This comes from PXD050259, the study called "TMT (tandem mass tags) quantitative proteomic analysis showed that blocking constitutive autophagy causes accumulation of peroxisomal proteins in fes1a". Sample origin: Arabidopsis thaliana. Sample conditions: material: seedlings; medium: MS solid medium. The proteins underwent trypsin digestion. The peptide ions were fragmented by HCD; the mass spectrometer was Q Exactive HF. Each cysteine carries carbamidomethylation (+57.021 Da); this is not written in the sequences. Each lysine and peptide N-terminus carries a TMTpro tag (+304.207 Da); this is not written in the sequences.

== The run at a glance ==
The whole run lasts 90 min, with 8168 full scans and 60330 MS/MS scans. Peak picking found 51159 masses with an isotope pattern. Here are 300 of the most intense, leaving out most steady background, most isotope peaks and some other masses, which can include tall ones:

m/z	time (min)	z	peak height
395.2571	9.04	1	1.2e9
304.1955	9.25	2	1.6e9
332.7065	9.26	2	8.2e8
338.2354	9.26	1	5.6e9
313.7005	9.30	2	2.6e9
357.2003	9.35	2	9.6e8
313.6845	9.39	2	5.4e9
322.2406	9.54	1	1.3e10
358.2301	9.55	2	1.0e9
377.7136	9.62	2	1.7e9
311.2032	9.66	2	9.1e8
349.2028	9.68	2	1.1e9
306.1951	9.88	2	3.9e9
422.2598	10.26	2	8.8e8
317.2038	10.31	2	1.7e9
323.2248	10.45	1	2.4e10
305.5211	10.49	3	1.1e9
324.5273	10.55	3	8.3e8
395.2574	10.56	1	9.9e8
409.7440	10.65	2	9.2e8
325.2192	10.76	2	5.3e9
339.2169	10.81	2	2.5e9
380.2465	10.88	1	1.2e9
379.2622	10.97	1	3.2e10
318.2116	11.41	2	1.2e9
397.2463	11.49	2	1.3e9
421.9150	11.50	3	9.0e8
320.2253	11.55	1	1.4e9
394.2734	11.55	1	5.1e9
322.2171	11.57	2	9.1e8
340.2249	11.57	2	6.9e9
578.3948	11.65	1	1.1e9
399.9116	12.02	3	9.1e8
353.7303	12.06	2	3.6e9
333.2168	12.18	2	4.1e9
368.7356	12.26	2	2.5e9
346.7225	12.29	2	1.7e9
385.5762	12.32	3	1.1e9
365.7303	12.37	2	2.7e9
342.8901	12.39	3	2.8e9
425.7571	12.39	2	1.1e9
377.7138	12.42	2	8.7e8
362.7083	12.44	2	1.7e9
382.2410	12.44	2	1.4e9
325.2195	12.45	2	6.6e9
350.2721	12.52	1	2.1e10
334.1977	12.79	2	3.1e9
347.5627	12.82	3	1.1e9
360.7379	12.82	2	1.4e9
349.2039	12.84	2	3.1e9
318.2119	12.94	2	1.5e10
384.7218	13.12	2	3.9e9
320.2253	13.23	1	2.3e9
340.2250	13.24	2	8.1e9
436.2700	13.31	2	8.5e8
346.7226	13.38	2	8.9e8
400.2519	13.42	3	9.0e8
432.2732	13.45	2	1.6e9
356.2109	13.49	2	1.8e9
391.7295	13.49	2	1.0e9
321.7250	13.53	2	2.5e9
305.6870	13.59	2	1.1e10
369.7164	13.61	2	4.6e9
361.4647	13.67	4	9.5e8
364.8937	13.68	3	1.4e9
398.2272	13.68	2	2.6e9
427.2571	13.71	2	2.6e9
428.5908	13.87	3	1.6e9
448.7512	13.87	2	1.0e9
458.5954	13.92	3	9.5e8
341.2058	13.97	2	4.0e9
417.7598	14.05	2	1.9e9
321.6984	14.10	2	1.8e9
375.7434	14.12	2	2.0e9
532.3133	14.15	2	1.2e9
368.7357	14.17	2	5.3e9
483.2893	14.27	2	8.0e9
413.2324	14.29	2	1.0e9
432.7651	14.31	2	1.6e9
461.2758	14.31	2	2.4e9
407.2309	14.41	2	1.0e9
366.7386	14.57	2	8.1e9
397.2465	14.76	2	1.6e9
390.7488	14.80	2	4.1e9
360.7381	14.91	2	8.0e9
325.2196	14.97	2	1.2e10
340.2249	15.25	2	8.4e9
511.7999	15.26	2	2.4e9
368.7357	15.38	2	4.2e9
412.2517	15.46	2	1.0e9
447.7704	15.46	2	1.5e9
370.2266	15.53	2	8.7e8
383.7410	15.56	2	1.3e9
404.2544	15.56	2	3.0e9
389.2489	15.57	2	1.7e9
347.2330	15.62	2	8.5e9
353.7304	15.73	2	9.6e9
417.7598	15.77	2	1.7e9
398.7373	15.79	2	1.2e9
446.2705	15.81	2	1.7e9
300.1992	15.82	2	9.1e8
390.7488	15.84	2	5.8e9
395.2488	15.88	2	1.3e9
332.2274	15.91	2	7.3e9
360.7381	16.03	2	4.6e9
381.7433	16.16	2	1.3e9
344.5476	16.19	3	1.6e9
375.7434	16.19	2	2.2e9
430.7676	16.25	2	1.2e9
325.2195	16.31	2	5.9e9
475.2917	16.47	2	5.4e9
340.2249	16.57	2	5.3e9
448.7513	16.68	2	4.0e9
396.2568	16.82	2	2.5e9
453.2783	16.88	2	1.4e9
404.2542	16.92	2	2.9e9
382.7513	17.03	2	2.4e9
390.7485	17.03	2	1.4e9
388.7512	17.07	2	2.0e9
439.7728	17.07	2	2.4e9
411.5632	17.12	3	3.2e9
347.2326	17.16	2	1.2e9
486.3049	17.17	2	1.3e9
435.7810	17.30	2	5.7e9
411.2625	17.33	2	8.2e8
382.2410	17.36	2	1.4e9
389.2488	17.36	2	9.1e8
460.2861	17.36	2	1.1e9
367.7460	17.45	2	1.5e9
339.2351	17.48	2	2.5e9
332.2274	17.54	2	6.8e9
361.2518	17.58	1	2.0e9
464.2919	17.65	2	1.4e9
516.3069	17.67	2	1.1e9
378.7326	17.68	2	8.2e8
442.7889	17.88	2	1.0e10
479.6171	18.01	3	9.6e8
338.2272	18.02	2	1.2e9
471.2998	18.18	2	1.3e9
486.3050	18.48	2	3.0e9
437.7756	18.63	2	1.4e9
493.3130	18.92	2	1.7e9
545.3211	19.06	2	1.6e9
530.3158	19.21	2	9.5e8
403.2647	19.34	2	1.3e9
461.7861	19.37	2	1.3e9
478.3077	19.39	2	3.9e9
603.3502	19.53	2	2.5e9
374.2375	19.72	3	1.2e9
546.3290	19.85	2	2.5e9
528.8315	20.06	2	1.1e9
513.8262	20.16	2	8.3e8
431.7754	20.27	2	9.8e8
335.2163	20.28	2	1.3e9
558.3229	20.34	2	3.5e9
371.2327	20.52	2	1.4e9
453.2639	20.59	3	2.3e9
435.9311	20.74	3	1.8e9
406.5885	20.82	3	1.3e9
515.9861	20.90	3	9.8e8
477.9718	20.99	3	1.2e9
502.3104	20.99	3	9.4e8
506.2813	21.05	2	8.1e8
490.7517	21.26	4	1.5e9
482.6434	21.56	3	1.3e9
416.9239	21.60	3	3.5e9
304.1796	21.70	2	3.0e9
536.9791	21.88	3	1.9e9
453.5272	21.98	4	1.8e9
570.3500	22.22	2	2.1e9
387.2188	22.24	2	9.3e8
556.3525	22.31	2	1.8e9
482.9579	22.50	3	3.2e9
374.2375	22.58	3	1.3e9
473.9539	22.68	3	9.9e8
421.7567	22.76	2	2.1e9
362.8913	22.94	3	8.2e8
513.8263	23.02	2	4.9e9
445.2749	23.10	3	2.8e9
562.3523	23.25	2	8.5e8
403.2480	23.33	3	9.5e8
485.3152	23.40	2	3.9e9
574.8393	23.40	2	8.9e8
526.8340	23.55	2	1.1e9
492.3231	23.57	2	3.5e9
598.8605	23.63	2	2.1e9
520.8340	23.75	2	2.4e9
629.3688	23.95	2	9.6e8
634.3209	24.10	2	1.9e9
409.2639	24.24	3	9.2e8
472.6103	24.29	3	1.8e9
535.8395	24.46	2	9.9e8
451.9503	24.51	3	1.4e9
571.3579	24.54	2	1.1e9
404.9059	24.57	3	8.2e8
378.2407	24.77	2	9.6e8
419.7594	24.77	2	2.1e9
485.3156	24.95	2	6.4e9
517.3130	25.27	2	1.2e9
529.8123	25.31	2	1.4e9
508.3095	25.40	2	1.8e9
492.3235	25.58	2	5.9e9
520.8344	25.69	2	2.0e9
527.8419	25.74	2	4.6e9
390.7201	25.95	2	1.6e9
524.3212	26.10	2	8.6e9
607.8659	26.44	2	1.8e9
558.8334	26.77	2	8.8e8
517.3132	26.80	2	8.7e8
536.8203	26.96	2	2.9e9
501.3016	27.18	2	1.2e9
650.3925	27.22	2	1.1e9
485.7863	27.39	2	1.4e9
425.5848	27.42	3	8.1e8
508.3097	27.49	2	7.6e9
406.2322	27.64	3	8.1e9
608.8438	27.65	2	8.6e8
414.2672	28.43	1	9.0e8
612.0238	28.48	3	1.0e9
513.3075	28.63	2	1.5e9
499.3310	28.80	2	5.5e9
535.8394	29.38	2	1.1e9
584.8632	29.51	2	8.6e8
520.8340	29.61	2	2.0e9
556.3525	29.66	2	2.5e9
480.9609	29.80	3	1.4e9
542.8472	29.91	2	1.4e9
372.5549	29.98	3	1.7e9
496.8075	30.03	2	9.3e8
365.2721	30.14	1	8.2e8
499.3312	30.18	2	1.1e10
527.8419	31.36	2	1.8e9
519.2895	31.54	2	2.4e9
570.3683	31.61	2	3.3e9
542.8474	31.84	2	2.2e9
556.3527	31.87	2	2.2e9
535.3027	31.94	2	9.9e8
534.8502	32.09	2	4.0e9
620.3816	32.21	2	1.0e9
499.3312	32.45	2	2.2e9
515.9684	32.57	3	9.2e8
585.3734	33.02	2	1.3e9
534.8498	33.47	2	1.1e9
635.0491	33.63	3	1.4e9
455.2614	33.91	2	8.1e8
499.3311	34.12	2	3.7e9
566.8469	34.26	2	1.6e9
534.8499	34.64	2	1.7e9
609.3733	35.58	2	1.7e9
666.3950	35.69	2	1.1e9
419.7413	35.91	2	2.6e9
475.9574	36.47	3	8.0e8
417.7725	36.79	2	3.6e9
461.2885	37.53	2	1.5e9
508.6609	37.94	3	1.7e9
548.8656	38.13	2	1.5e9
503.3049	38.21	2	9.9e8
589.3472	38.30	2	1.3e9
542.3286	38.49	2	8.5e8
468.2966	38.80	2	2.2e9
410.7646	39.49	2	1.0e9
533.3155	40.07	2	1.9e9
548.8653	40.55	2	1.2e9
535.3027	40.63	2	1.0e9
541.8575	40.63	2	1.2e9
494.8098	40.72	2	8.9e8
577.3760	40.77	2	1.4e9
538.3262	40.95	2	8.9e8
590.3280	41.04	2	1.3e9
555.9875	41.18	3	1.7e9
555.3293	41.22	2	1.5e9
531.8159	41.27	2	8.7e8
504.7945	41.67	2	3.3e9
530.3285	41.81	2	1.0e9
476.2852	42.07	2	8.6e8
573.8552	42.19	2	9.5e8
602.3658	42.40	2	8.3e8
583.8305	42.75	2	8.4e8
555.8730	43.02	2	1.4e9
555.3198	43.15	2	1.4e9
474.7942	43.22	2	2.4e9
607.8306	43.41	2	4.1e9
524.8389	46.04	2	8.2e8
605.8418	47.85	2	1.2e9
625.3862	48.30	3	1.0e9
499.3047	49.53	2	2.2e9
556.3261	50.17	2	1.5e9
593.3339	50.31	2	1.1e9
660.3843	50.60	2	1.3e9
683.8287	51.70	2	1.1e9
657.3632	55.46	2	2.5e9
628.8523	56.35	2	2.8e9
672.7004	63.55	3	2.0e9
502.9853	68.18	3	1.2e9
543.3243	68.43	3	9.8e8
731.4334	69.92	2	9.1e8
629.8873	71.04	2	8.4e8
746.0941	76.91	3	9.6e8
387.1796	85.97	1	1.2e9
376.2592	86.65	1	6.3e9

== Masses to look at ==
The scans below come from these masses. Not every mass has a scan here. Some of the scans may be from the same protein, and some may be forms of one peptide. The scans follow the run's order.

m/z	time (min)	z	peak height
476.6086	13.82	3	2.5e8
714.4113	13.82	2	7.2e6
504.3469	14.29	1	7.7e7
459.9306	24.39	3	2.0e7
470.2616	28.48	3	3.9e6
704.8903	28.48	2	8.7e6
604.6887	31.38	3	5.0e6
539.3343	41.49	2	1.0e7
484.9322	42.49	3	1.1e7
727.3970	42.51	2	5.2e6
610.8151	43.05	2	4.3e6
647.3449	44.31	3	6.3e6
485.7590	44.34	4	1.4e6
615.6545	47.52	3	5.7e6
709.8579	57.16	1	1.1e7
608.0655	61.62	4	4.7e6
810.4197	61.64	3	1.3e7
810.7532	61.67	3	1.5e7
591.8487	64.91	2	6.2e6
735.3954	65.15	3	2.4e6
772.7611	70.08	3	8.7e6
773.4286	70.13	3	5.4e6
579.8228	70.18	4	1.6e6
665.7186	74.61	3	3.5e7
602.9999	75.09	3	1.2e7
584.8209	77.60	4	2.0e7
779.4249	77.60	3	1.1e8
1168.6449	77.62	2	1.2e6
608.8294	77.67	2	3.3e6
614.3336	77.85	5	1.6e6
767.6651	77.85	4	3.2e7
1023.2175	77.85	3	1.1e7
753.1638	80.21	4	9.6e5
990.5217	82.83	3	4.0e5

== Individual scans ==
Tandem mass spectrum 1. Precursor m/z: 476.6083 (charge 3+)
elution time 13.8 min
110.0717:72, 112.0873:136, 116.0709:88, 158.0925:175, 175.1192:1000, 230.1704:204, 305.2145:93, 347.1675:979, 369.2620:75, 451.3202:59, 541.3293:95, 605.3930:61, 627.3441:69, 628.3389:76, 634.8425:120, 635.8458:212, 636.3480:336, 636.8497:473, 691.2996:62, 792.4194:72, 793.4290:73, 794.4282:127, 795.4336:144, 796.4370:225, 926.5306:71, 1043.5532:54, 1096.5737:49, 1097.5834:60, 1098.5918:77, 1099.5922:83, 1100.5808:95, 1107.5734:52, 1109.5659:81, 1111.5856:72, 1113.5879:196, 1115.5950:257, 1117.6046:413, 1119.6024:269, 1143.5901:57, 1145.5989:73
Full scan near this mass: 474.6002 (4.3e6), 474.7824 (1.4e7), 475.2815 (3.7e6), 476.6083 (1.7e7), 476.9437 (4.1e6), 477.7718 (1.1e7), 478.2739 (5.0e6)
Best hit: KQDTDGR
Assignment confidence: 65%
Also possible: other (prob. 35%)
Protein: Protein DJ-1 homolog B (DJ1B, Q9MAH3), if the peptide is right
Explained peaks:
y1 175.1192
y3 347.1675
y6 691.2996
b1++ 369.2620
b4++ 541.3293
y1-NH3 158.0925
imm(R-NH3) 112.0873
intact tag 305.2145

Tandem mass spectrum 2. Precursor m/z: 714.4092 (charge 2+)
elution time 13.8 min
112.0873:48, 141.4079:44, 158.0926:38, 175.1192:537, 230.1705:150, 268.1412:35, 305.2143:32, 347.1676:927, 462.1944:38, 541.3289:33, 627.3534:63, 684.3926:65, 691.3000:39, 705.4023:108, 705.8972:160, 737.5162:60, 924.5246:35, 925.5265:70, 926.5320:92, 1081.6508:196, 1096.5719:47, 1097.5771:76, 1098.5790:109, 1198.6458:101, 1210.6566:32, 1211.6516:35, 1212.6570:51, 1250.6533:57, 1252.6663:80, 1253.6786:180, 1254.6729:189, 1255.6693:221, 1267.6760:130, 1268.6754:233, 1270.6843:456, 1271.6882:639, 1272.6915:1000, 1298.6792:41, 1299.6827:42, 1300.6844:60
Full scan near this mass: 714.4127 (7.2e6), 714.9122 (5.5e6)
Best hit: KQTDDGR
Assignment confidence: 40%
Also possible: other (prob. 60%)
Explained peaks:
y1 175.1192
y3 347.1676
y4 462.1944
y6 691.3000
b1 737.5162
b4 1081.6508
b4++ 541.3289
b6++ 627.3534
y1-NH3 158.0926
precursor-H2O++ 705.4023
precursor-NH3++ 705.8972
imm(R-NH3) 112.0873
intact tag 305.2143

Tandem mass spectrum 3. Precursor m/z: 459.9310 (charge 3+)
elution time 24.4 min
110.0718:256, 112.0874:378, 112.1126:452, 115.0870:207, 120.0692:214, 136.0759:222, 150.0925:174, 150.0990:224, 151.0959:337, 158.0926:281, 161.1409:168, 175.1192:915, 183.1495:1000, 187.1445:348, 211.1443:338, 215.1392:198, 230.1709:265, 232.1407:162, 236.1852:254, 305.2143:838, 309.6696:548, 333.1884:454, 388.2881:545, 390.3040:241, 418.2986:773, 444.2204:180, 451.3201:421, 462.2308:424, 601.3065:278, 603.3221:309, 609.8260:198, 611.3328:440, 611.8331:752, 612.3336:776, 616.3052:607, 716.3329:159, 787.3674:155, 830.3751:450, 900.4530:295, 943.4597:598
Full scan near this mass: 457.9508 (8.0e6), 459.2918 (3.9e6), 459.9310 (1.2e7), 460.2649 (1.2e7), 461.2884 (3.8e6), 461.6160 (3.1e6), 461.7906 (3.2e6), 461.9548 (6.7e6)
Best hit: IINDRETGR
Assignment confidence: 99%
Protein: Glycine-rich RNA-binding protein 7 (RBG7, Q03250)
Explained peaks:
y1 175.1192
y2 232.1407
y3 333.1884
y4 462.2308
y5++ 309.6696
b1 418.2986
y1-NH3 158.0926
y4-H2O 444.2204
y5-NH3 601.3065
y6-NH3 716.3329
y7-NH3 830.3751
y8-NH3 943.4597
a1 390.3040
imm(R-NH3) 112.0874
intact tag 305.2143

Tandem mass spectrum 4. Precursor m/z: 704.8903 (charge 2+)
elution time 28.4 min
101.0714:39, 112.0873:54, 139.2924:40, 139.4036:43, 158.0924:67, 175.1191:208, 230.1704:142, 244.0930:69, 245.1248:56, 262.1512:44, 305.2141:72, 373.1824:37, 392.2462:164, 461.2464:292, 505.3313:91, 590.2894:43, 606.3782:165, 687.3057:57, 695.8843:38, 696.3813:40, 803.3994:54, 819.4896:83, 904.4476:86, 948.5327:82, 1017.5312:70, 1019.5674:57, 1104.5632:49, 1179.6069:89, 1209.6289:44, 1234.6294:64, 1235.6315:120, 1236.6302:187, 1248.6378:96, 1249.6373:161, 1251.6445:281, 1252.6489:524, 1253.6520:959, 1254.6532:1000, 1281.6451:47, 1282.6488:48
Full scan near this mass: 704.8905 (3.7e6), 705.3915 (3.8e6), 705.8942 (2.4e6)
Best hit: SITVNEAQSR
Assignment confidence: 99%
Protein: Glycine-rich RNA-binding protein 7 (RBG7, Q03250)
Explained peaks:
y1 175.1191
y2 262.1512
y4 461.2464
y5 590.2894
y7 803.3994
y8 904.4476
y9 1017.5312
b1 392.2462
b2 505.3313
b3 606.3782
b5 819.4896
b6 948.5327
b7 1019.5674
y1-NH3 158.0924
y2-NH3 245.1248
y3-NH3 373.1824
y6-NH3 687.3057
precursor-H2O++ 695.8843
precursor-NH3++ 696.3813
imm(Q) 101.0714
imm(R-NH3) 112.0873
intact tag 305.2141

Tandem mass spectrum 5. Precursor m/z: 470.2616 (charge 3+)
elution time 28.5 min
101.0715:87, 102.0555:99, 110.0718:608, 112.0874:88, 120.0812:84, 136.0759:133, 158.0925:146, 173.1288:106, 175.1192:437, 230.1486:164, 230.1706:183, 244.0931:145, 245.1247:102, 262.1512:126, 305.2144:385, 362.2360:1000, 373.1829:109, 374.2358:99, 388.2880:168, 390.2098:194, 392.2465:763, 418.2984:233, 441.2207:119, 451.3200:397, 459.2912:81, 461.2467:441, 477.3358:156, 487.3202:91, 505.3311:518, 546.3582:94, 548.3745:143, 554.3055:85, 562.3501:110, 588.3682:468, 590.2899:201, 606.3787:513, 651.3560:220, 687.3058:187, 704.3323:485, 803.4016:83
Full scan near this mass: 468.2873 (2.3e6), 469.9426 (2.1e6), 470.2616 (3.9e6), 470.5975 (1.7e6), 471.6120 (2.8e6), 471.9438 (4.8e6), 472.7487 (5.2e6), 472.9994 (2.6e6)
The same neutral mass as scan 4, in a different charge state and at about the same time. Recurring here: scan 4's b1, b2, b3, y1, y2, y4, y5 and y7.
Best hit: SITVNEAQSR
Assignment confidence: 99%
Protein: Glycine-rich RNA-binding protein 7 (RBG7, Q03250)
Explained peaks:
y1 175.1192
y2 262.1512
y3 390.2098
y4 461.2467
y5 590.2899
y6 704.3323
y7 803.4016
b1 392.2465
b2 505.3311
b3 606.3787
y1-NH3 158.0925
y2-NH3 245.1247
y3-NH3 373.1829
y6-NH3 687.3058
b2-H2O 487.3202
b3-H2O 588.3682
a2 477.3358
int. NE 244.0931
imm(Q) 101.0715
imm(E) 102.0555
imm(R-NH3) 112.0874
intact tag 305.2144

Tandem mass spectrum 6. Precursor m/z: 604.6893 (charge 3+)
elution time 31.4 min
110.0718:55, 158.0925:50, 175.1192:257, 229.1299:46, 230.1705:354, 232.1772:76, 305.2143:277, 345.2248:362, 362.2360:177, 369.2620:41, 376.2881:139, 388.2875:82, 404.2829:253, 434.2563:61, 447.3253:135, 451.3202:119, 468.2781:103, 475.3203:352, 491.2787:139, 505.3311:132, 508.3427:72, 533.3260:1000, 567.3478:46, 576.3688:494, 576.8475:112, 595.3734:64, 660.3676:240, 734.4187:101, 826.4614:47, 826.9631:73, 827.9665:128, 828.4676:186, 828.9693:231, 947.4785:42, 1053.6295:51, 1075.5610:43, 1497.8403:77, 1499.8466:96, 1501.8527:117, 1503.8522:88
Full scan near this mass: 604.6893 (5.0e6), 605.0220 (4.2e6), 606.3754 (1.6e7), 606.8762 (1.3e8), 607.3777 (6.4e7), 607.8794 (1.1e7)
Best hit: KQTADVTDVAR
Assignment confidence: 99%
Protein: Chromatin structure-remodeling complex protein SYD (SYD, F4IHS2)
Explained peaks:
y1 175.1192
y3 345.2248
y6 660.3676
y9 947.4785
b1++ 369.2620
b5++ 576.8475
b8++ 734.4187
y1-NH3 158.0925
y2-NH3 229.1299
intact tag 305.2143

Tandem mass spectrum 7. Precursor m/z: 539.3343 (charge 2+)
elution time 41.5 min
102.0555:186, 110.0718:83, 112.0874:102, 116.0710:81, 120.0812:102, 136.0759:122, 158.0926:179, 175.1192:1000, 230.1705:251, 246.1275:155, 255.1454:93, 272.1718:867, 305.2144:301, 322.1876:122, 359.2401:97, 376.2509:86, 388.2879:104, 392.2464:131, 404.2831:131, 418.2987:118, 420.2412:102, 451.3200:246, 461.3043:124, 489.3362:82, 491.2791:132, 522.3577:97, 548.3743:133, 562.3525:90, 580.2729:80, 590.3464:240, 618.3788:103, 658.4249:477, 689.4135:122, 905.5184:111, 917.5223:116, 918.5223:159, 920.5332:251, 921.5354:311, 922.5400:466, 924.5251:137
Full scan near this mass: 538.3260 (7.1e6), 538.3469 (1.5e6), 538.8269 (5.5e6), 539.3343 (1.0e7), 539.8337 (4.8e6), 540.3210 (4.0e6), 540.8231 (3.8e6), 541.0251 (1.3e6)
Best hit: DAVVTLR
Assignment confidence: 98%
Protein: ABC transporter C family member 1 (ABCC1, Q9C8G9) (or a close relative)
Explained peaks:
y1 175.1192
y6 658.4249
b1 420.2412
b2 491.2791
b3 590.3464
b4 689.4135
y1-NH3 158.0926
a1 392.2464
a3 562.3525
imm(R-NH3) 112.0874
intact tag 305.2144

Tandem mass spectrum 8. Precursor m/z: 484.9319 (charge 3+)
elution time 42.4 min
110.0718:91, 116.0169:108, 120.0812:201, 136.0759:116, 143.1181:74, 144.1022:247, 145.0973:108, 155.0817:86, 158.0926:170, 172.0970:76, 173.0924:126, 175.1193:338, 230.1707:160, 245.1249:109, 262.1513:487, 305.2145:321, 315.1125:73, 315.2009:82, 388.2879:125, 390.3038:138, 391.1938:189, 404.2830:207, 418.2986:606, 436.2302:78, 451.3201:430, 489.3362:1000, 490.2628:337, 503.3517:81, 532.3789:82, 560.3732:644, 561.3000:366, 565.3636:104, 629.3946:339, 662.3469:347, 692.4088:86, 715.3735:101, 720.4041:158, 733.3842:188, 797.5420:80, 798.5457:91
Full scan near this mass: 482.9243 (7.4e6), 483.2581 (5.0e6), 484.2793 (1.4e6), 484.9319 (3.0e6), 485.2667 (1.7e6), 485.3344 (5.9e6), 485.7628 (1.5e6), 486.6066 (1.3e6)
Best hit: LAACATAVESR
Assignment confidence: 99%
Protein: Protein DJ-1 homolog B (DJ1B, Q9MAH3)
Explained peaks:
y1 175.1193
y2 262.1513
y3 391.1938
y4 490.2628
y5 561.3000
y6 662.3469
y7 733.3842
b1 418.2986
b2 489.3362
b3 560.3732
b4 720.4041
y1-NH3 158.0926
y2-NH3 245.1249
y7-H2O 715.3735
a1 390.3038
a3 532.3789
a4 692.4088
int. AT-CO 145.0973
int. AT-H2O 155.0817
int. AT 173.0924
intact tag 305.2145

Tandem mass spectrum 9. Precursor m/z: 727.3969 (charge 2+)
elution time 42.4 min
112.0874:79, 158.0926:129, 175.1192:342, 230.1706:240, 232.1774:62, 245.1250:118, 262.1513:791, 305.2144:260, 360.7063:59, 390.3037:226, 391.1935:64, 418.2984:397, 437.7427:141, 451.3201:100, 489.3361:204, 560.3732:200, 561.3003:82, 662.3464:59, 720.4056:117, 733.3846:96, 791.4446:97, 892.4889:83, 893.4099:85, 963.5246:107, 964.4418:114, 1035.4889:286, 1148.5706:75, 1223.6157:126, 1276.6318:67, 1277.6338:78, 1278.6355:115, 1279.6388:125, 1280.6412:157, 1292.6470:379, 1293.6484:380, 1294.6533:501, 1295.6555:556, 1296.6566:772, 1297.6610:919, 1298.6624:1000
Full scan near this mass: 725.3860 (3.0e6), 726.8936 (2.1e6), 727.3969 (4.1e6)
Best hit: LAACATAVESR as its M+1 isotope
Assignment confidence: 99%
Protein: Protein DJ-1 homolog B (DJ1B, Q9MAH3)
Explained peaks:
y1 175.1192
y2 262.1513
y3 391.1935
y5 561.3003
y6 662.3464
y7 733.3846
y8 893.4099
y10 1035.4889
b1 418.2984
b2 489.3361
b3 560.3732
b4 720.4056
b5 791.4446
b6 892.4889
b7 963.5246
y1-NH3 158.0926
y2-NH3 245.1250
a1 390.3037
imm(R-NH3) 112.0874
intact tag 305.2144

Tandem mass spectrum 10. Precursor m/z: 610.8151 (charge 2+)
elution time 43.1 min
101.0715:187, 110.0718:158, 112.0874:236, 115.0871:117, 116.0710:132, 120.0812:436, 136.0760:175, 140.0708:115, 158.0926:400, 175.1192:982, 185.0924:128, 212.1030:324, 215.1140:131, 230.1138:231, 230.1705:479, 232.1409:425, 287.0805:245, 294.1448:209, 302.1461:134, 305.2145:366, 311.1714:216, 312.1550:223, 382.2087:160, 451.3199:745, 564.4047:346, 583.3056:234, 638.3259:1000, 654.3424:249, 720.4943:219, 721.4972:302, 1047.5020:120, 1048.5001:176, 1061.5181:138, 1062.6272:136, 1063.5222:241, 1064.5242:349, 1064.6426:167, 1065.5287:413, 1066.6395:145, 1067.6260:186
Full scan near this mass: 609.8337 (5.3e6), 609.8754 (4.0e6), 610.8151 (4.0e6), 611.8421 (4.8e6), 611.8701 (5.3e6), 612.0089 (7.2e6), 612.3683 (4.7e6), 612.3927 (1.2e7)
Best hit: YDAFTSGR
Assignment confidence: 98%
Protein: Chromatin structure-remodeling complex protein SYD (SYD, F4IHS2)
Explained peaks:
y1 175.1192
y2 232.1409
y6 638.3259
b2 583.3056
b3 654.3424
y1-NH3 158.0926
y2-NH3 215.1140
y3-NH3 302.1461
imm(R-NH3) 112.0874
imm(F) 120.0812
imm(Y) 136.0760
intact tag 305.2145

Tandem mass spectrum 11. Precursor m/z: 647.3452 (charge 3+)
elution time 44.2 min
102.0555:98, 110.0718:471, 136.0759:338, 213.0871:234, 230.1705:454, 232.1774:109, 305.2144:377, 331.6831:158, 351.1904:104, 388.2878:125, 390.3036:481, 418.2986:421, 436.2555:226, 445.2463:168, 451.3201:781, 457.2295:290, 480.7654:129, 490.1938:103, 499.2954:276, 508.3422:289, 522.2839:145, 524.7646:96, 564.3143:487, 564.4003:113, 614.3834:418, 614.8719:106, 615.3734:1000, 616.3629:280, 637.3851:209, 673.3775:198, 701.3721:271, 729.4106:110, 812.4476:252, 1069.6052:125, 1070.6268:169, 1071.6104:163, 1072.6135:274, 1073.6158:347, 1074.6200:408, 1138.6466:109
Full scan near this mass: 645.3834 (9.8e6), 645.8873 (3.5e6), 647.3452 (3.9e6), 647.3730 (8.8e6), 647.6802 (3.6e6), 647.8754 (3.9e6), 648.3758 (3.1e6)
Best hit: MQHPDYNLEGK
Assignment confidence: 99%
Protein: ABC transporter C family member 1 (ABCC1, Q9C8G9)
Explained peaks:
y1 451.3201
y2 508.3422
y3 637.3851
b1 436.2555
b2 564.3143
b3 701.3721
b3++ 351.1904
b5++ 457.2295
a3 673.3775
int. PDYN 490.1938
imm(E) 102.0555
imm(H) 110.0718
imm(Y) 136.0759
intact tag 305.2144

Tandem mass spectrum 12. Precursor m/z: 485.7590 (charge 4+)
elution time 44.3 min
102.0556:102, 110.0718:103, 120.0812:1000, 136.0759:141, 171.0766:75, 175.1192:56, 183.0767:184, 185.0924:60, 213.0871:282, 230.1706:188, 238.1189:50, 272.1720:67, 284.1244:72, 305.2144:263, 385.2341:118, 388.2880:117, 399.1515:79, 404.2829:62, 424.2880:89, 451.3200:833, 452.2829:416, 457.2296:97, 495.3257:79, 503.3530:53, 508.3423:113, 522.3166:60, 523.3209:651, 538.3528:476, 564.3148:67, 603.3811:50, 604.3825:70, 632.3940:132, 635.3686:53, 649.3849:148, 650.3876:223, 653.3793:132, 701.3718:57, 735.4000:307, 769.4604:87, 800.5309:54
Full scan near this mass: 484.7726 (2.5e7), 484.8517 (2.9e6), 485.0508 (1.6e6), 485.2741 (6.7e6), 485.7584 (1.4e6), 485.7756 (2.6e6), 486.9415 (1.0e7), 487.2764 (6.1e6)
Same neutral mass as scan 11, in a different charge state and at about the same time. Recurring here: that scan's b2, b3, b5++, y1 and y2.
Best hit: MQHPDYNLEGK
Assignment confidence: 98%
Protein: ABC transporter C family member 1 (ABCC1, Q9C8G9)
Explained peaks:
y1 451.3200
y2 508.3423
b2 564.3148
b3 701.3718
b5++ 457.2296
imm(E) 102.0556
imm(H) 110.0718
imm(Y) 136.0759
intact tag 305.2144

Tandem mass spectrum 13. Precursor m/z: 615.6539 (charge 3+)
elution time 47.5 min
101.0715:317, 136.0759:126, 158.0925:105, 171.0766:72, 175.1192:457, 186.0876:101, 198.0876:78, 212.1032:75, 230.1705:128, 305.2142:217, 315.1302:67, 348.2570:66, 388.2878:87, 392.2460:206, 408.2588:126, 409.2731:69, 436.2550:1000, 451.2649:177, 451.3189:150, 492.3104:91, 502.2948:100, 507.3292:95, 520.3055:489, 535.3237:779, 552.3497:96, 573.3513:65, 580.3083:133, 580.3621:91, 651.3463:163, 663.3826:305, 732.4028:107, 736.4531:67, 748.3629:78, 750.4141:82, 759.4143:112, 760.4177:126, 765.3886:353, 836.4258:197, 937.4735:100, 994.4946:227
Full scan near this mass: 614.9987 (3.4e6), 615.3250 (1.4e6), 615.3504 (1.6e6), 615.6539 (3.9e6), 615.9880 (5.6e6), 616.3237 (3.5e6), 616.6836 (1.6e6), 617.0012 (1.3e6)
Best hit: MVQSTGTANAEYLR
Assignment confidence: 99%
Protein: ABC transporter C family member 1 (ABCC1, Q9C8G9)
Explained peaks:
y1 175.1192
y3 451.2649
y4 580.3083
y5 651.3463
y6 765.3886
y7 836.4258
y8 937.4735
y9 994.4946
b1 436.2550
b2 535.3237
b3 663.3826
b4 750.4141
y1-NH3 158.0925
y6-NH3 748.3629
b4-H2O 732.4028
a1 408.2588
a2 507.3292
int. AN 186.0876
int. NAE 315.1302
imm(Q) 101.0715
imm(Y) 136.0759
intact tag 305.2142

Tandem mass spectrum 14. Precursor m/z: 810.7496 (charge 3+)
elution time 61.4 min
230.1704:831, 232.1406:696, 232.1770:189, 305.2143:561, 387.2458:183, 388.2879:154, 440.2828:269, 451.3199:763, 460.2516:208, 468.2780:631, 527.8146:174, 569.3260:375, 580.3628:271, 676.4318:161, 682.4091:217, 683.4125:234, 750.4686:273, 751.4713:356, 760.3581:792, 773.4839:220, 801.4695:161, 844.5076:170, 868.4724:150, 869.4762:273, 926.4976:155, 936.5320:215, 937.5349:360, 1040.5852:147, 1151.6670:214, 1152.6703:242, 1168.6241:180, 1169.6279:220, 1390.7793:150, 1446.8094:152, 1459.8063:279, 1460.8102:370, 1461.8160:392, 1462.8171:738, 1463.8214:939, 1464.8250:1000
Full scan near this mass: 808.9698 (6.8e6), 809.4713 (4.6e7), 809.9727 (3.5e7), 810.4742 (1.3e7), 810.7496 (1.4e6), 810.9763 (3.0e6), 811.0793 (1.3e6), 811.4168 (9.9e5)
Best hit: AMKDAIEGMN(deam)GQDLDGR
Assignment confidence: 50%
Also possible: other (prob. 50%)
Protein: Glycine-rich RNA-binding protein 7 (RBG7, Q03250), if the peptide is right
Explained peaks:
y2 232.1406
y4 460.2516
y7 760.3581
b4++ 527.8146
intact tag 305.2143

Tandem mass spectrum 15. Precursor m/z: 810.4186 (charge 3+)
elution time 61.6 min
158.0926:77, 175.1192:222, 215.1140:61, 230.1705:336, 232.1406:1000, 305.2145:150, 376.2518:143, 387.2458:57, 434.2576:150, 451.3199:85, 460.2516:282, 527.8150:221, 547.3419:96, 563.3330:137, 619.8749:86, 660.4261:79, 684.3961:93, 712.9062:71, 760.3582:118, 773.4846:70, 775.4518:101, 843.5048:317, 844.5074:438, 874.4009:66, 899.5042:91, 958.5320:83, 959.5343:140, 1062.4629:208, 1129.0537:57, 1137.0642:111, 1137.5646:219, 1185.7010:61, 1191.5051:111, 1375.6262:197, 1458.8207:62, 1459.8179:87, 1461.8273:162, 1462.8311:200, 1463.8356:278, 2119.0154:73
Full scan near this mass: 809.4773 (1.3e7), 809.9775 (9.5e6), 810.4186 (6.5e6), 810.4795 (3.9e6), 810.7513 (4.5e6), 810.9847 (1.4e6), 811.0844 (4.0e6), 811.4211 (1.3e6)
Best hit: AMKDAIEGMNGQDLDGR
Assignment confidence: 99%
Protein: Glycine-rich RNA-binding protein 7 (RBG7, Q03250)
Explained peaks:
y1 175.1192
y2 232.1406
y4 460.2516
y7 760.3582
y8 874.4009
y10 1062.4629
y11 1191.5051
y13 1375.6262
b1 376.2518
b4++ 527.8150
b5++ 563.3330
b6++ 619.8749
b7++ 684.3961
b8++ 712.9062
y1-NH3 158.0926
y2-NH3 215.1140
intact tag 305.2145

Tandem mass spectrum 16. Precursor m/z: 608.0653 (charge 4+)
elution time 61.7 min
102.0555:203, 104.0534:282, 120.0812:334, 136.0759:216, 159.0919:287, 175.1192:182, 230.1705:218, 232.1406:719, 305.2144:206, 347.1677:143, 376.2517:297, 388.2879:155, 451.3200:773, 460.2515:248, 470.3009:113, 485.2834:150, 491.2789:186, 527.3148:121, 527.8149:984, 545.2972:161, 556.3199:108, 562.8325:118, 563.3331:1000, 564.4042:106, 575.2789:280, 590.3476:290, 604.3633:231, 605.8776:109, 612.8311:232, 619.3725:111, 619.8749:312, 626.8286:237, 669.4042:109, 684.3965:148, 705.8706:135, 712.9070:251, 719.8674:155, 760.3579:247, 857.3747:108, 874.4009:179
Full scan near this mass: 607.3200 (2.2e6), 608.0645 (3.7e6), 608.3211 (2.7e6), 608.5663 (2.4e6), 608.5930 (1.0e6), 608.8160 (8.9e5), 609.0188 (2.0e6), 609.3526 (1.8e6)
Same neutral mass as scan 15, in a different charge state and at about the same time. Recurring here: that scan's b6++, b7++, b8++, y1, y2, y4, y7 and y8.
Best hit: AMKDAIEGMNGQDLDGR
Assignment confidence: 99%
Protein: Glycine-rich RNA-binding protein 7 (RBG7, Q03250)
Explained peaks:
y1 175.1192
y2 232.1406
y3 347.1677
y4 460.2515
y5 575.2789
y7 760.3579
y8 874.4009
b1 376.2517
b3++ 470.3009
b4++ 527.8149
b5++ 563.3331
b6++ 619.8749
b7++ 684.3965
b8++ 712.9070
y8-NH3 857.3747
int. KDA 619.3725
imm(E) 102.0555
imm(M) 104.0534
intact tag 305.2144

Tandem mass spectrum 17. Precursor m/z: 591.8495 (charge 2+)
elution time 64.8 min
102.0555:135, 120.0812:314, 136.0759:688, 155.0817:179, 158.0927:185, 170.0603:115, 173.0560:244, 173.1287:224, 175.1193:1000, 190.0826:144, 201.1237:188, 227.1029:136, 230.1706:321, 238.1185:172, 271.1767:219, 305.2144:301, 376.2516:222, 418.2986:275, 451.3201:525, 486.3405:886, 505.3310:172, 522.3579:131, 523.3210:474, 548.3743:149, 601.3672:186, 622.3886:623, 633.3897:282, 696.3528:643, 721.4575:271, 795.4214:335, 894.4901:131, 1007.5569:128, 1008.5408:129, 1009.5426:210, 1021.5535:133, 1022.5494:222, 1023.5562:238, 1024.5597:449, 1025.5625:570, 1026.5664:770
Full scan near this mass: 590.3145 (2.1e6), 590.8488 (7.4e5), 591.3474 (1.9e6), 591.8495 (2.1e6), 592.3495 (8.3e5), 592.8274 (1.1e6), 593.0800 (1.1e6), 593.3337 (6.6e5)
Best hit: FEDVVLR as its M+1 isotope
Assignment confidence: 99%
Protein: ABC transporter C family member 1 (ABCC1, Q9C8G9) (or a close relative)
Explained peaks:
y1 175.1193
y4 486.3405
y5 601.3672
b3 696.3528
b4 795.4214
b5 894.4901
y1-NH3 158.0927
y2-NH3 271.1767
imm(E) 102.0555
imm(F) 120.0812
intact tag 305.2144

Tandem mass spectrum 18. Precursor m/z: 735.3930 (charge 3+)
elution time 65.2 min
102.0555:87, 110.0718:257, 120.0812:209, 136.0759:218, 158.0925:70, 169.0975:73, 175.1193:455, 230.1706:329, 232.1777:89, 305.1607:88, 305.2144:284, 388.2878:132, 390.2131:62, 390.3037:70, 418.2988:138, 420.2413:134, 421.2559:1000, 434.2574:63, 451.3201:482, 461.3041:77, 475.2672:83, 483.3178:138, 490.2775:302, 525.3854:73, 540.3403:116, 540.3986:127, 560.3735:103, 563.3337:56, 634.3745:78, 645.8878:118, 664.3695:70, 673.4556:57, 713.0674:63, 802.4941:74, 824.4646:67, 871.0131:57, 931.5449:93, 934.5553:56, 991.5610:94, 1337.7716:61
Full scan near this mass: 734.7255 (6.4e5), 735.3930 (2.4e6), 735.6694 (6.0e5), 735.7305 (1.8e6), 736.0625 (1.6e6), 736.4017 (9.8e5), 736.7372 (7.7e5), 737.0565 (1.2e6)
Best hit: unassigned

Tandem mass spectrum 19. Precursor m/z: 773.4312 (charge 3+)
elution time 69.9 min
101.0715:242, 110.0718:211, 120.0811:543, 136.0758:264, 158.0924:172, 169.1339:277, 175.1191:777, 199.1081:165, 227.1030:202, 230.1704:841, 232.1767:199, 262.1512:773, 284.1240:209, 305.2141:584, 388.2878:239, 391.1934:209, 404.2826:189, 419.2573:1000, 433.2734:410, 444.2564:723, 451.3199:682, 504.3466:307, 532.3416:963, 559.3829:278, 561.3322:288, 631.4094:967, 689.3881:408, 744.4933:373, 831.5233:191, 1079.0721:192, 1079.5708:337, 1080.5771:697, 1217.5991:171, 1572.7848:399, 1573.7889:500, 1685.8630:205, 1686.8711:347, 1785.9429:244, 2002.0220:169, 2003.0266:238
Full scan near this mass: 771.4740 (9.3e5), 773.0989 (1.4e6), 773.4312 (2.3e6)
Best hit: NIVISFEEQKEESR as its M+2 isotope
Assignment confidence: 99%
Protein: Small ribosomal subunit protein uS15c (rps15, P56805)
Explained peaks:
y1 175.1191
y2 262.1512
y3 391.1934
y10 1572.7848
y11 1685.8630
b1 419.2573
b2 532.3416
b3 631.4094
b4 744.4933
b5 831.5233
y1-NH3 158.0924
a2 504.3466
imm(Q) 101.0715
imm(F) 120.0811
intact tag 305.2141
y10 iso1 1573.7889
y11 iso1 1686.8711

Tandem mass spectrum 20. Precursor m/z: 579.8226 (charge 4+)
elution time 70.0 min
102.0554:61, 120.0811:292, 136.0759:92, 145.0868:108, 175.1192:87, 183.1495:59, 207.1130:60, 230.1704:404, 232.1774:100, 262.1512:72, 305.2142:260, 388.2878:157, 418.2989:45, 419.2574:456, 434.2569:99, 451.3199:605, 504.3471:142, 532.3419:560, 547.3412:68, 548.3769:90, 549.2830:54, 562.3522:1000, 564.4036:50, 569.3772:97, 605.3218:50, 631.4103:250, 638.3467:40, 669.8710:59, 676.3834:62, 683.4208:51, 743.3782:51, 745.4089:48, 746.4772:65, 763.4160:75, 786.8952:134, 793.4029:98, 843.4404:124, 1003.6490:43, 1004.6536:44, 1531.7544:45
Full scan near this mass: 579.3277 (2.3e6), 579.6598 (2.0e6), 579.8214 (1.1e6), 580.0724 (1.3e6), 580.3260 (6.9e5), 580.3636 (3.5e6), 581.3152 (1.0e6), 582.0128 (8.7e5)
Best hit: NIVISFEEQKEESR
Assignment confidence: 99%
Protein: Small ribosomal subunit protein uS15c (rps15, P56805)
Explained peaks:
y1 175.1192
y2 262.1512
y7++ 605.3218
y9++ 743.3782
y10++ 786.8952
y11++ 843.4404
b1 419.2574
b2 532.3419
b3 631.4103
a2 504.3471
imm(E) 102.0554
imm(F) 120.0811
intact tag 305.2142

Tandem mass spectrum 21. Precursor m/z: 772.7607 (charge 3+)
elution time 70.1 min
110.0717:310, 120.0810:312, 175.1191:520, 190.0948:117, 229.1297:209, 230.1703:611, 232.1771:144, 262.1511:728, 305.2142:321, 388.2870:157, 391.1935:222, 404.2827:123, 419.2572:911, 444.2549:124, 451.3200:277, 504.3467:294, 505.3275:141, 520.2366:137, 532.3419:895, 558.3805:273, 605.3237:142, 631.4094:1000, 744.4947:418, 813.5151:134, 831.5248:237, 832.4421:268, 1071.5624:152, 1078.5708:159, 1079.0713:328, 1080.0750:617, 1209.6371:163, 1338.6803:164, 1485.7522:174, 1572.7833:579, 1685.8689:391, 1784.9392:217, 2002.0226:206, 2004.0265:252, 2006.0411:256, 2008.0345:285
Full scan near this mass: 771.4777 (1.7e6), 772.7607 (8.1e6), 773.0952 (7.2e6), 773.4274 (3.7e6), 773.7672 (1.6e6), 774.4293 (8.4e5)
Same neutral mass as scan 20, at another charge and at about the same time. The peaks in common include scan 20's b1, b2, b3, y1, y2 and y7++.
Best hit: NIVISFEEQKEESR
Assignment confidence: 99%
Protein: Small ribosomal subunit protein uS15c (rps15, P56805)
Explained peaks:
y1 175.1191
y2 262.1511
y3 391.1935
y4 520.2366
y7 1209.6371
y7++ 605.3237
y8 1338.6803
y9 1485.7522
y10 1572.7833
y11 1685.8689
y12 1784.9392
b1 419.2572
b2 532.3419
b3 631.4094
b4 744.4947
b5 831.5248
b5-H2O 813.5151
a2 504.3467
imm(F) 120.0810
intact tag 305.2142

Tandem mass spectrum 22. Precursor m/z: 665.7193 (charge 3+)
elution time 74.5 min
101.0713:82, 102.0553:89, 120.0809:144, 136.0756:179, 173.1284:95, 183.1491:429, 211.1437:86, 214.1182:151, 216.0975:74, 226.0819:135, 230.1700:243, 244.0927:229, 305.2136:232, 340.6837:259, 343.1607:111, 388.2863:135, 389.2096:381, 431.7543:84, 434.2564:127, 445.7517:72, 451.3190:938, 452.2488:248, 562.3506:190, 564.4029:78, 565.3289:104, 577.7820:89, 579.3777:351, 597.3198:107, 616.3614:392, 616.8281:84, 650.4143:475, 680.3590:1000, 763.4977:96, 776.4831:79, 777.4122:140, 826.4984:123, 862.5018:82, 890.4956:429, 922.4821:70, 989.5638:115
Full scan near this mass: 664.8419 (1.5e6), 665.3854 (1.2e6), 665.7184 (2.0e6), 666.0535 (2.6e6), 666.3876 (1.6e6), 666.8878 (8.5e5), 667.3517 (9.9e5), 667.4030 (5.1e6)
Best hit: M(ox)IDPIVNELAQK
Assignment confidence: 99%
Protein: Thioredoxin M1, chloroplastic (At1g03680, O48737)
Explained peaks:
y1 451.3190
y2 579.3777
y3 650.4143
y4 763.4977
b1 452.2488
b2 565.3289
b3 680.3590
b4 777.4122
b5 890.4956
b6 989.5638
y2-NH3 562.3506
b3-CH4SO 616.3614
b5-CH4SO 826.4984
a5 862.5018
int. PI-CO 183.1491
int. PI 211.1437
int. VN 214.1182
int. NE-CO 216.0975
int. NE-H2O 226.0819
int. NE 244.0927
int. VNE 343.1607
imm(Q) 101.0713
imm(E) 102.0553
intact tag 305.2136

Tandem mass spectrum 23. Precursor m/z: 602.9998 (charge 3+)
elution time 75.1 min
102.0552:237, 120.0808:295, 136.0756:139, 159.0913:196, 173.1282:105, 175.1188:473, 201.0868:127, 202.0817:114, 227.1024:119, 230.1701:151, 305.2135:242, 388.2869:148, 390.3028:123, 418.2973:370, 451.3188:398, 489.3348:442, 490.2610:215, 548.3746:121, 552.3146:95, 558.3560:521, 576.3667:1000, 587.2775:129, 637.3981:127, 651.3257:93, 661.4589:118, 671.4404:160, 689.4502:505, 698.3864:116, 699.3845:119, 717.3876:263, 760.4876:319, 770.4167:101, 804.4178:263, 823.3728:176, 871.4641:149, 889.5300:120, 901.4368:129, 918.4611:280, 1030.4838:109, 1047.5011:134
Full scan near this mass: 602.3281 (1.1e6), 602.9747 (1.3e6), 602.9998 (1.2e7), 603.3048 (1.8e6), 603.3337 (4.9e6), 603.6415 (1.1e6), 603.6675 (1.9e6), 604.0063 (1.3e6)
Best hit: LASLAENSLNSVER
Assignment confidence: 99%
Protein: ABC transporter C family member 1 (ABCC1, Q9C8G9)
Explained peaks:
y1 175.1188
y4 490.2610
y6 717.3876
y7 804.4178
y8 918.4611
y9 1047.5011
b1 418.2973
b2 489.3348
b3 576.3667
b4 689.4502
b5 760.4876
b6 889.5300
y5-NH3 587.2775
y8-NH3 901.4368
y9-NH3 1030.4838
b3-H2O 558.3560
b4-H2O 671.4404
a1 390.3028
a3 548.3746
a4 661.4589
int. AE 201.0868
int. NS 202.0817
imm(E) 102.0552
intact tag 305.2135

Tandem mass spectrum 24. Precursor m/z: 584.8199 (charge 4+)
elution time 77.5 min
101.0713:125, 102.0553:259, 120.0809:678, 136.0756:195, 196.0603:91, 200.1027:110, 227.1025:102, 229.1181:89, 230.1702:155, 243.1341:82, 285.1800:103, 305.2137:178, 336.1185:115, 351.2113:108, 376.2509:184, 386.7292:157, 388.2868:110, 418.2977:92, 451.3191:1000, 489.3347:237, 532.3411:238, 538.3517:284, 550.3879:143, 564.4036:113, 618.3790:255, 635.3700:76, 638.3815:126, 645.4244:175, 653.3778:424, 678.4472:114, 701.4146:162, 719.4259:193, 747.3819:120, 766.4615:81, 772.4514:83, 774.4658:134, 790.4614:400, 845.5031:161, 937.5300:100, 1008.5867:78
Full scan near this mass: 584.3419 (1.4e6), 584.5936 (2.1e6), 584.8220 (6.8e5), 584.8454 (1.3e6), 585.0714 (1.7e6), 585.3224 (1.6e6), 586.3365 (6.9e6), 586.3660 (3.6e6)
Best hit: ALETAFAQYGDVIDSK
Assignment confidence: 99%
Protein: Glycine-rich RNA-binding protein 7 (RBG7, Q03250)
Explained peaks:
y1 451.3191
y2 538.3517
y3 653.3778
y4 766.4615
b1 376.2509
b2 489.3347
b3 618.3790
b4 719.4259
b5 790.4614
b6 937.5300
y3-H2O 635.3700
b4-H2O 701.4146
b5-H2O 772.4514
int. AQ 200.1027
int. ID 229.1181
int. LE 243.1341
int. YGD 336.1185
imm(Q) 101.0713
imm(E) 102.0553
imm(F) 120.0809
imm(Y) 136.0756
intact tag 305.2137

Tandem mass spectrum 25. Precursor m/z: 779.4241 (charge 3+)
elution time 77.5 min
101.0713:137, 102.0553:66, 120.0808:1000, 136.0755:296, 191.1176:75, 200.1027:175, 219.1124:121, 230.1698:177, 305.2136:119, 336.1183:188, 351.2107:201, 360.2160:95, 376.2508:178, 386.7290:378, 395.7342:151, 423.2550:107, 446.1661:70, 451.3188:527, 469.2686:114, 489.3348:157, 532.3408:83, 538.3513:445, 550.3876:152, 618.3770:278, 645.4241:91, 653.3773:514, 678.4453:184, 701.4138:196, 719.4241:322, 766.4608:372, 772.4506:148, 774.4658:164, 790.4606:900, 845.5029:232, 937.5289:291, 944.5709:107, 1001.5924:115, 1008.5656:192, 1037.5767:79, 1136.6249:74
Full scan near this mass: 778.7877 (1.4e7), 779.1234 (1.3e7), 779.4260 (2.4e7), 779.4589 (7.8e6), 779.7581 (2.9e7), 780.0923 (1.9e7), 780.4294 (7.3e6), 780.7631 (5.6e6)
Same neutral mass as scan 24, at another charge and at about the same time. Shared peaks include that scan's b3, b4, b5, b6, y1, y2, y3 and y4.
Best hit: ALETAFAQYGDVIDSK
Assignment confidence: 99%
Protein: Glycine-rich RNA-binding protein 7 (RBG7, Q03250)
Explained peaks:
y1 451.3188
y2 538.3513
y3 653.3773
y4 766.4608
y7 1037.5767
b1 376.2508
b2 489.3348
b3 618.3770
b4 719.4241
b5 790.4606
b6 937.5289
b7 1008.5656
b8 1136.6249
b4-H2O 701.4138
b5-H2O 772.4506
int. AF-CO 191.1176
int. AQ 200.1027
int. AF 219.1124
int. YGD 336.1183
imm(Q) 101.0713
imm(E) 102.0553
imm(F) 120.0808
imm(Y) 136.0755
intact tag 305.2136

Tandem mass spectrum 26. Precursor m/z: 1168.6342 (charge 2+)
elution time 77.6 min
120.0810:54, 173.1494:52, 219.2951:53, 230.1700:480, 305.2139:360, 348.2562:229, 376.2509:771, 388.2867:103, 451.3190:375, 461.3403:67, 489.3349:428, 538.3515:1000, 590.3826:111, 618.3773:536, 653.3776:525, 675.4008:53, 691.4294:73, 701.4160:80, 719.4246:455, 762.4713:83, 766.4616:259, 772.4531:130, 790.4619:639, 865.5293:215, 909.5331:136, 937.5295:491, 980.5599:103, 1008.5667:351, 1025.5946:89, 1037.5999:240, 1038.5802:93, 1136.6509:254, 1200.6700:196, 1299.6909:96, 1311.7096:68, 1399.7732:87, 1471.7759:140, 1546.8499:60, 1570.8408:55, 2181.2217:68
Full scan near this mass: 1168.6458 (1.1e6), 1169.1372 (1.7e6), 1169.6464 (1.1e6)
The same neutral mass as scan 24, in a different charge state and at about the same time. Recurring here: scan 24's b3, b4, b5, b6, y1, y2, y3 and y4.
Best hit: ALETAFAQYGDVIDSK
Assignment confidence: 99%
Protein: Glycine-rich RNA-binding protein 7 (RBG7, Q03250)
Explained peaks:
y1 451.3190
y2 538.3515
y3 653.3776
y4 766.4616
y5 865.5293
y6 980.5599
b1 376.2509
b2 489.3349
b3 618.3773
b4 719.4246
b5 790.4619
b6 937.5295
b7 1008.5667
b9 1299.6909
b4-H2O 701.4160
b5-H2O 772.4531
a1 348.2562
a2 461.3403
a3 590.3826
a4 691.4294
a5 762.4713
a6 909.5331
imm(F) 120.0810
intact tag 305.2139

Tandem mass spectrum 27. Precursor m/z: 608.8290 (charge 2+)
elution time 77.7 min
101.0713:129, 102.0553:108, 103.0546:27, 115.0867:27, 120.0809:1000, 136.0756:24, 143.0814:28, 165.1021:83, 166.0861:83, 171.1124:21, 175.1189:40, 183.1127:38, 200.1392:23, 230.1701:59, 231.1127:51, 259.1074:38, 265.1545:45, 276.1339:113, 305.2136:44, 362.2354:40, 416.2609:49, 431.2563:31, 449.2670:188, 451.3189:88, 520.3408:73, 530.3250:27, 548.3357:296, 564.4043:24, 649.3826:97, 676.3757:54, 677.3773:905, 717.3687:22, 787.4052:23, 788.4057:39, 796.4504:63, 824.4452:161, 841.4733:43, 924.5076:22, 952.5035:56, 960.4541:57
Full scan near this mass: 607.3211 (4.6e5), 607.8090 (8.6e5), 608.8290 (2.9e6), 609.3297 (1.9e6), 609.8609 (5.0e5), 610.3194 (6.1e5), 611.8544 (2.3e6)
Best hit: GSVEFQVF
Assignment confidence: 99%
Protein: Small ribosomal subunit protein uS15c (rps15, P56805)
Explained peaks:
y1 166.0861
y2 265.1545
b1 362.2354
b2 449.2670
b3 548.3357
b4 677.3773
b5 824.4452
b6 952.5035
b2-H2O 431.2563
b3-H2O 530.3250
a3 520.3408
a4 649.3826
a5 796.4504
a6 924.5076
int. FQ 276.1339
imm(Q) 101.0713
imm(E) 102.0553
imm(F) 120.0809
intact tag 305.2136

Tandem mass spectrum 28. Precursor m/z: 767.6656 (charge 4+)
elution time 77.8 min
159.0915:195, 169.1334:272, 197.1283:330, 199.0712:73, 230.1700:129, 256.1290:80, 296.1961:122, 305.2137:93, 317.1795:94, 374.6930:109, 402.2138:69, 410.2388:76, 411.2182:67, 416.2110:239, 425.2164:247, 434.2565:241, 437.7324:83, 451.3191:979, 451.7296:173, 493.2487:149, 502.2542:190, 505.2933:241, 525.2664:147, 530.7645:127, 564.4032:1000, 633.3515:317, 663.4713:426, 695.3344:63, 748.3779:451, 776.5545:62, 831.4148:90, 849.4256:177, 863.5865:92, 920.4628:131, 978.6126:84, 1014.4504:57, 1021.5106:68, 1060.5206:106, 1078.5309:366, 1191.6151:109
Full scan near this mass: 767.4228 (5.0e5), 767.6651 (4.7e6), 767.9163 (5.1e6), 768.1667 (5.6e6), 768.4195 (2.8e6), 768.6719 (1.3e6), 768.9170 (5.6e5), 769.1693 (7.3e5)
Best hit: EAQDTATGIPVVNDSTWDSLVLK
Assignment confidence: 99%
Protein: Thioredoxin M1, chloroplastic (At1g03680, O48737)
Explained peaks:
y1 451.3191
y2 564.4032
y3 663.4713
y4 776.5545
y5 863.5865
y6 978.6126
b1 434.2565
b2 505.2933
b3 633.3515
b4 748.3779
b5 849.4256
b6 920.4628
b7 1021.5106
b8 1078.5309
b9 1191.6151
b5-H2O 831.4148
b8-H2O 1060.5206
int. PV-CO 169.1334
int. PV 197.1283
int. PVV 296.1961
int. PVVN 410.2388
int. PVVND 525.2664
imm(W) 159.0915
intact tag 305.2137

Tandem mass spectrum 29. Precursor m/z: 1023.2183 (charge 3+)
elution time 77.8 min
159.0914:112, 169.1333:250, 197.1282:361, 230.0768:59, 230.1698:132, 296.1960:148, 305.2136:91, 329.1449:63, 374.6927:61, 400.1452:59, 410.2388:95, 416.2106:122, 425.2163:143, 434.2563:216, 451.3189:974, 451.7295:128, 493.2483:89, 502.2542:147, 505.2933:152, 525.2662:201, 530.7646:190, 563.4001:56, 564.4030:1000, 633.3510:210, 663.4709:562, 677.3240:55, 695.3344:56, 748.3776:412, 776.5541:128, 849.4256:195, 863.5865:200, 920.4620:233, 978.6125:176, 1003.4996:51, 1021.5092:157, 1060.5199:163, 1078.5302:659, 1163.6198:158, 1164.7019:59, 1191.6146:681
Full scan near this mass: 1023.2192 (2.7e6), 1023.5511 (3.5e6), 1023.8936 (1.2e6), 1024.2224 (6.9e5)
Same neutral mass as scan 28, in a different charge state and at about the same time. Shared peaks include scan 28's b8, b9, y1, y2, y3, y4, y5 and y6.
Best hit: EAQDTATGIPVVNDSTWDSLVLK
Assignment confidence: 99%
Protein: Thioredoxin M1, chloroplastic (At1g03680, O48737)
Explained peaks:
y1 451.3189
y2 564.4030
y3 663.4709
y4 776.5541
y5 863.5865
y6 978.6125
y7 1164.7019
b1 434.2563
b2 505.2933
b3 633.3510
b4 748.3776
b5 849.4256
b6 920.4620
b7 1021.5092
b8 1078.5302
b9 1191.6146
b7-H2O 1003.4996
b8-H2O 1060.5199
a9 1163.6198
int. PV-CO 169.1333
int. PV 197.1282
int. ND 230.0768
int. PVV 296.1960
int. VND 329.1449
int. PVVN 410.2388
int. PVVND 525.2662
imm(W) 159.0914
intact tag 305.2136

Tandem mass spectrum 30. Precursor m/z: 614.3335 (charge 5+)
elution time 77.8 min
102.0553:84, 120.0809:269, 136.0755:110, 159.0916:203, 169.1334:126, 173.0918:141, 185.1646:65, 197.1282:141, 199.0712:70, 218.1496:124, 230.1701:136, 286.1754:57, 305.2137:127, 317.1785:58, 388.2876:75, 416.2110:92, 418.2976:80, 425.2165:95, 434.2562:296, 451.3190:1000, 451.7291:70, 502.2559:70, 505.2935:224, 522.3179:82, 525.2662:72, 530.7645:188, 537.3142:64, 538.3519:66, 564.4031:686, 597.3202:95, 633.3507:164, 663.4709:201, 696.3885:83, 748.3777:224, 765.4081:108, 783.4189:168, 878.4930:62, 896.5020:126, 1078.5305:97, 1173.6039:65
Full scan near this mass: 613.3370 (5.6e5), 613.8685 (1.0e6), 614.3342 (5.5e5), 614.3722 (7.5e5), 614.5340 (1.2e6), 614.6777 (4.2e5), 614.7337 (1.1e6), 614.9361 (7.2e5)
The same neutral mass as scan 29, at another charge and at about the same time. Recurring here: that scan's b1, b2, b3, b4, b8, y1, y2 and y3.
Best hit: EAQDTATGIPVVNDSTWDSLVLK
Assignment confidence: 90%
Protein: Thioredoxin M1, chloroplastic (At1g03680, O48737)
Explained peaks:
y1 451.3190
y2 564.4031
y3 663.4709
b1 434.2562
b2 505.2935
b3 633.3507
b4 748.3777
b8 1078.5305
b9-H2O 1173.6039
int. PV-CO 169.1334
int. TA 173.0918
int. PV 197.1282
int. PVVND 525.2662
imm(E) 102.0553
imm(W) 159.0916
intact tag 305.2137

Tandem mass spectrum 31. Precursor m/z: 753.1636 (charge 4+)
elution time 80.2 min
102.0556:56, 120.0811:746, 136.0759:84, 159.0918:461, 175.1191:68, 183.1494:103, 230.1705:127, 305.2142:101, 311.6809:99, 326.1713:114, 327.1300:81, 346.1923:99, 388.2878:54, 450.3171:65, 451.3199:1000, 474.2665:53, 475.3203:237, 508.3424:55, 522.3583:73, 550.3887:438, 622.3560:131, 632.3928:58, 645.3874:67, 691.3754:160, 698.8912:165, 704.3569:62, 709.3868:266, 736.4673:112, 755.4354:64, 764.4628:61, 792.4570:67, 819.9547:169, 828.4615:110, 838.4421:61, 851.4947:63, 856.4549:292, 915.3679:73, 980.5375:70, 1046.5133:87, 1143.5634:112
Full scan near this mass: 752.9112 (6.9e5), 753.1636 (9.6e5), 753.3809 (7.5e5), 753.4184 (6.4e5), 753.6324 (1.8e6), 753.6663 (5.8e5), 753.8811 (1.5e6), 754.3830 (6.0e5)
Best hit: VIDVTALQHDLELLPGGDLTEIGER as its M+2 isotope
Assignment confidence: 90%
Protein: ABC transporter C family member 1 (ABCC1, Q9C8G9)
Explained peaks:
y1 175.1191
y4 474.2665
y6 704.3569
y10 1046.5133
y11 1143.5634
b3 632.3928
b10++ 698.8912
b11++ 755.4354
b12++ 819.9547
imm(E) 102.0556
intact tag 305.2142

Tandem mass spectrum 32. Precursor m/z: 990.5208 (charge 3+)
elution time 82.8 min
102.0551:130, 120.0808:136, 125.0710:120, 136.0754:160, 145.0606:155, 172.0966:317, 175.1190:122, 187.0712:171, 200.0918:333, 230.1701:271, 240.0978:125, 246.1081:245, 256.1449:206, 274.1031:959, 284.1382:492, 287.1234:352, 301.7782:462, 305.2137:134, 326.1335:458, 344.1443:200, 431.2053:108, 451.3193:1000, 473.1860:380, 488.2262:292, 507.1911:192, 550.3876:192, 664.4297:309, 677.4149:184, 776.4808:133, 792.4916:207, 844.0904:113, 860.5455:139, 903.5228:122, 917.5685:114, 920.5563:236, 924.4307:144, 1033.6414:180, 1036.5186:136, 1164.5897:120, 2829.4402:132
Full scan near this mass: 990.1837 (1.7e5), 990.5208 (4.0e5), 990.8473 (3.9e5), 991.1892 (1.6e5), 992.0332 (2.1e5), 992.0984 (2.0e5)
Best hit: unknown

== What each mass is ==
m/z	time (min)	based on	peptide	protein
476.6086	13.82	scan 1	KQDTDGR (uncertain)	DJ1B, if the peptide is right
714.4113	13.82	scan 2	KQTDDGR (only a guess)	-
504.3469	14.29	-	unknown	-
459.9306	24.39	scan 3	IINDRETGR	RBG7
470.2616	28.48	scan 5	SITVNEAQSR	RBG7
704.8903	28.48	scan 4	SITVNEAQSR	RBG7
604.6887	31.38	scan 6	KQTADVTDVAR	SYD
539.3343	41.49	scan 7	DAVVTLR	ABCC1 (or a close relative)
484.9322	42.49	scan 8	LAACATAVESR	DJ1B
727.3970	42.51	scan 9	LAACATAVESR as its M+1 isotope	DJ1B
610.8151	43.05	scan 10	YDAFTSGR	SYD
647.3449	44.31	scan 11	MQHPDYNLEGK	ABCC1
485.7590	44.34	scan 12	MQHPDYNLEGK	ABCC1
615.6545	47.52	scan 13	MVQSTGTANAEYLR	ABCC1
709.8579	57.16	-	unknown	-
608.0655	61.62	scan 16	AMKDAIEGMNGQDLDGR	RBG7
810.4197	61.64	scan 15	AMKDAIEGMNGQDLDGR	RBG7
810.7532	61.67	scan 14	AMKDAIEGMN(deam)GQDLDGR (uncertain)	RBG7, if the peptide is right
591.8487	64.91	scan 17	FEDVVLR as its M+1 isotope	ABCC1 (or a close relative)
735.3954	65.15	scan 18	unknown	-
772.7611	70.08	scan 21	NIVISFEEQKEESR	rps15
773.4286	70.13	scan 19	NIVISFEEQKEESR as its M+2 isotope	rps15
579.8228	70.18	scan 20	NIVISFEEQKEESR	rps15
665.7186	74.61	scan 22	M(ox)IDPIVNELAQK	At1g03680
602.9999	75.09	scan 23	LASLAENSLNSVER	ABCC1
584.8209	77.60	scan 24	ALETAFAQYGDVIDSK	RBG7
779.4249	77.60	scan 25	ALETAFAQYGDVIDSK	RBG7
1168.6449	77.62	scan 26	ALETAFAQYGDVIDSK	RBG7
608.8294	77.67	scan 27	GSVEFQVF	rps15
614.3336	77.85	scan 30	EAQDTATGIPVVNDSTWDSLVLK	At1g03680
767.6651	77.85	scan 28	EAQDTATGIPVVNDSTWDSLVLK	At1g03680
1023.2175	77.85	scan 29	EAQDTATGIPVVNDSTWDSLVLK	At1g03680
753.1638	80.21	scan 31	VIDVTALQHDLELLPGGDLTEIGER as its M+2 isotope	ABCC1
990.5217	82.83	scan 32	unknown	-

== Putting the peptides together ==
- Scans 3, 4, 5, 15, 16, 24, 25 and 26: 4 peptides of Glycine-rich RNA-binding protein 7 (RBG7, Q03250). These scans cover residues 23-47 and 61-87 of its 176 residues. Scan 14 may belong here too.
- Scans 6 and 10: 2 peptides of Chromatin structure-remodeling complex protein SYD (SYD, F4IHS2). These scans cover residues 119-126 and 1864-1874 of its 3574 residues.
- Scans 7, 11, 12, 13, 17, 23 and 31: 6 peptides of ABC transporter C family member 1 (ABCC1, Q9C8G9). These scans cover residues 712-736, 1194-1207, 1239-1245, 1469-1482, 1550-1556 and 1603-1613 of its 1622 residues. 2 of the peptides could also come from a close relative.
- Scans 19, 20, 21 and 27: 2 peptides of Small ribosomal subunit protein uS15c (rps15, P56805). These scans cover residues 4-25 of its 88 residues.
- Scans 22, 28, 29 and 30: 2 peptides of Thioredoxin M1, chloroplastic (At1g03680, O48737). These scans cover residues 68-90 and 109-120 of its 179 residues.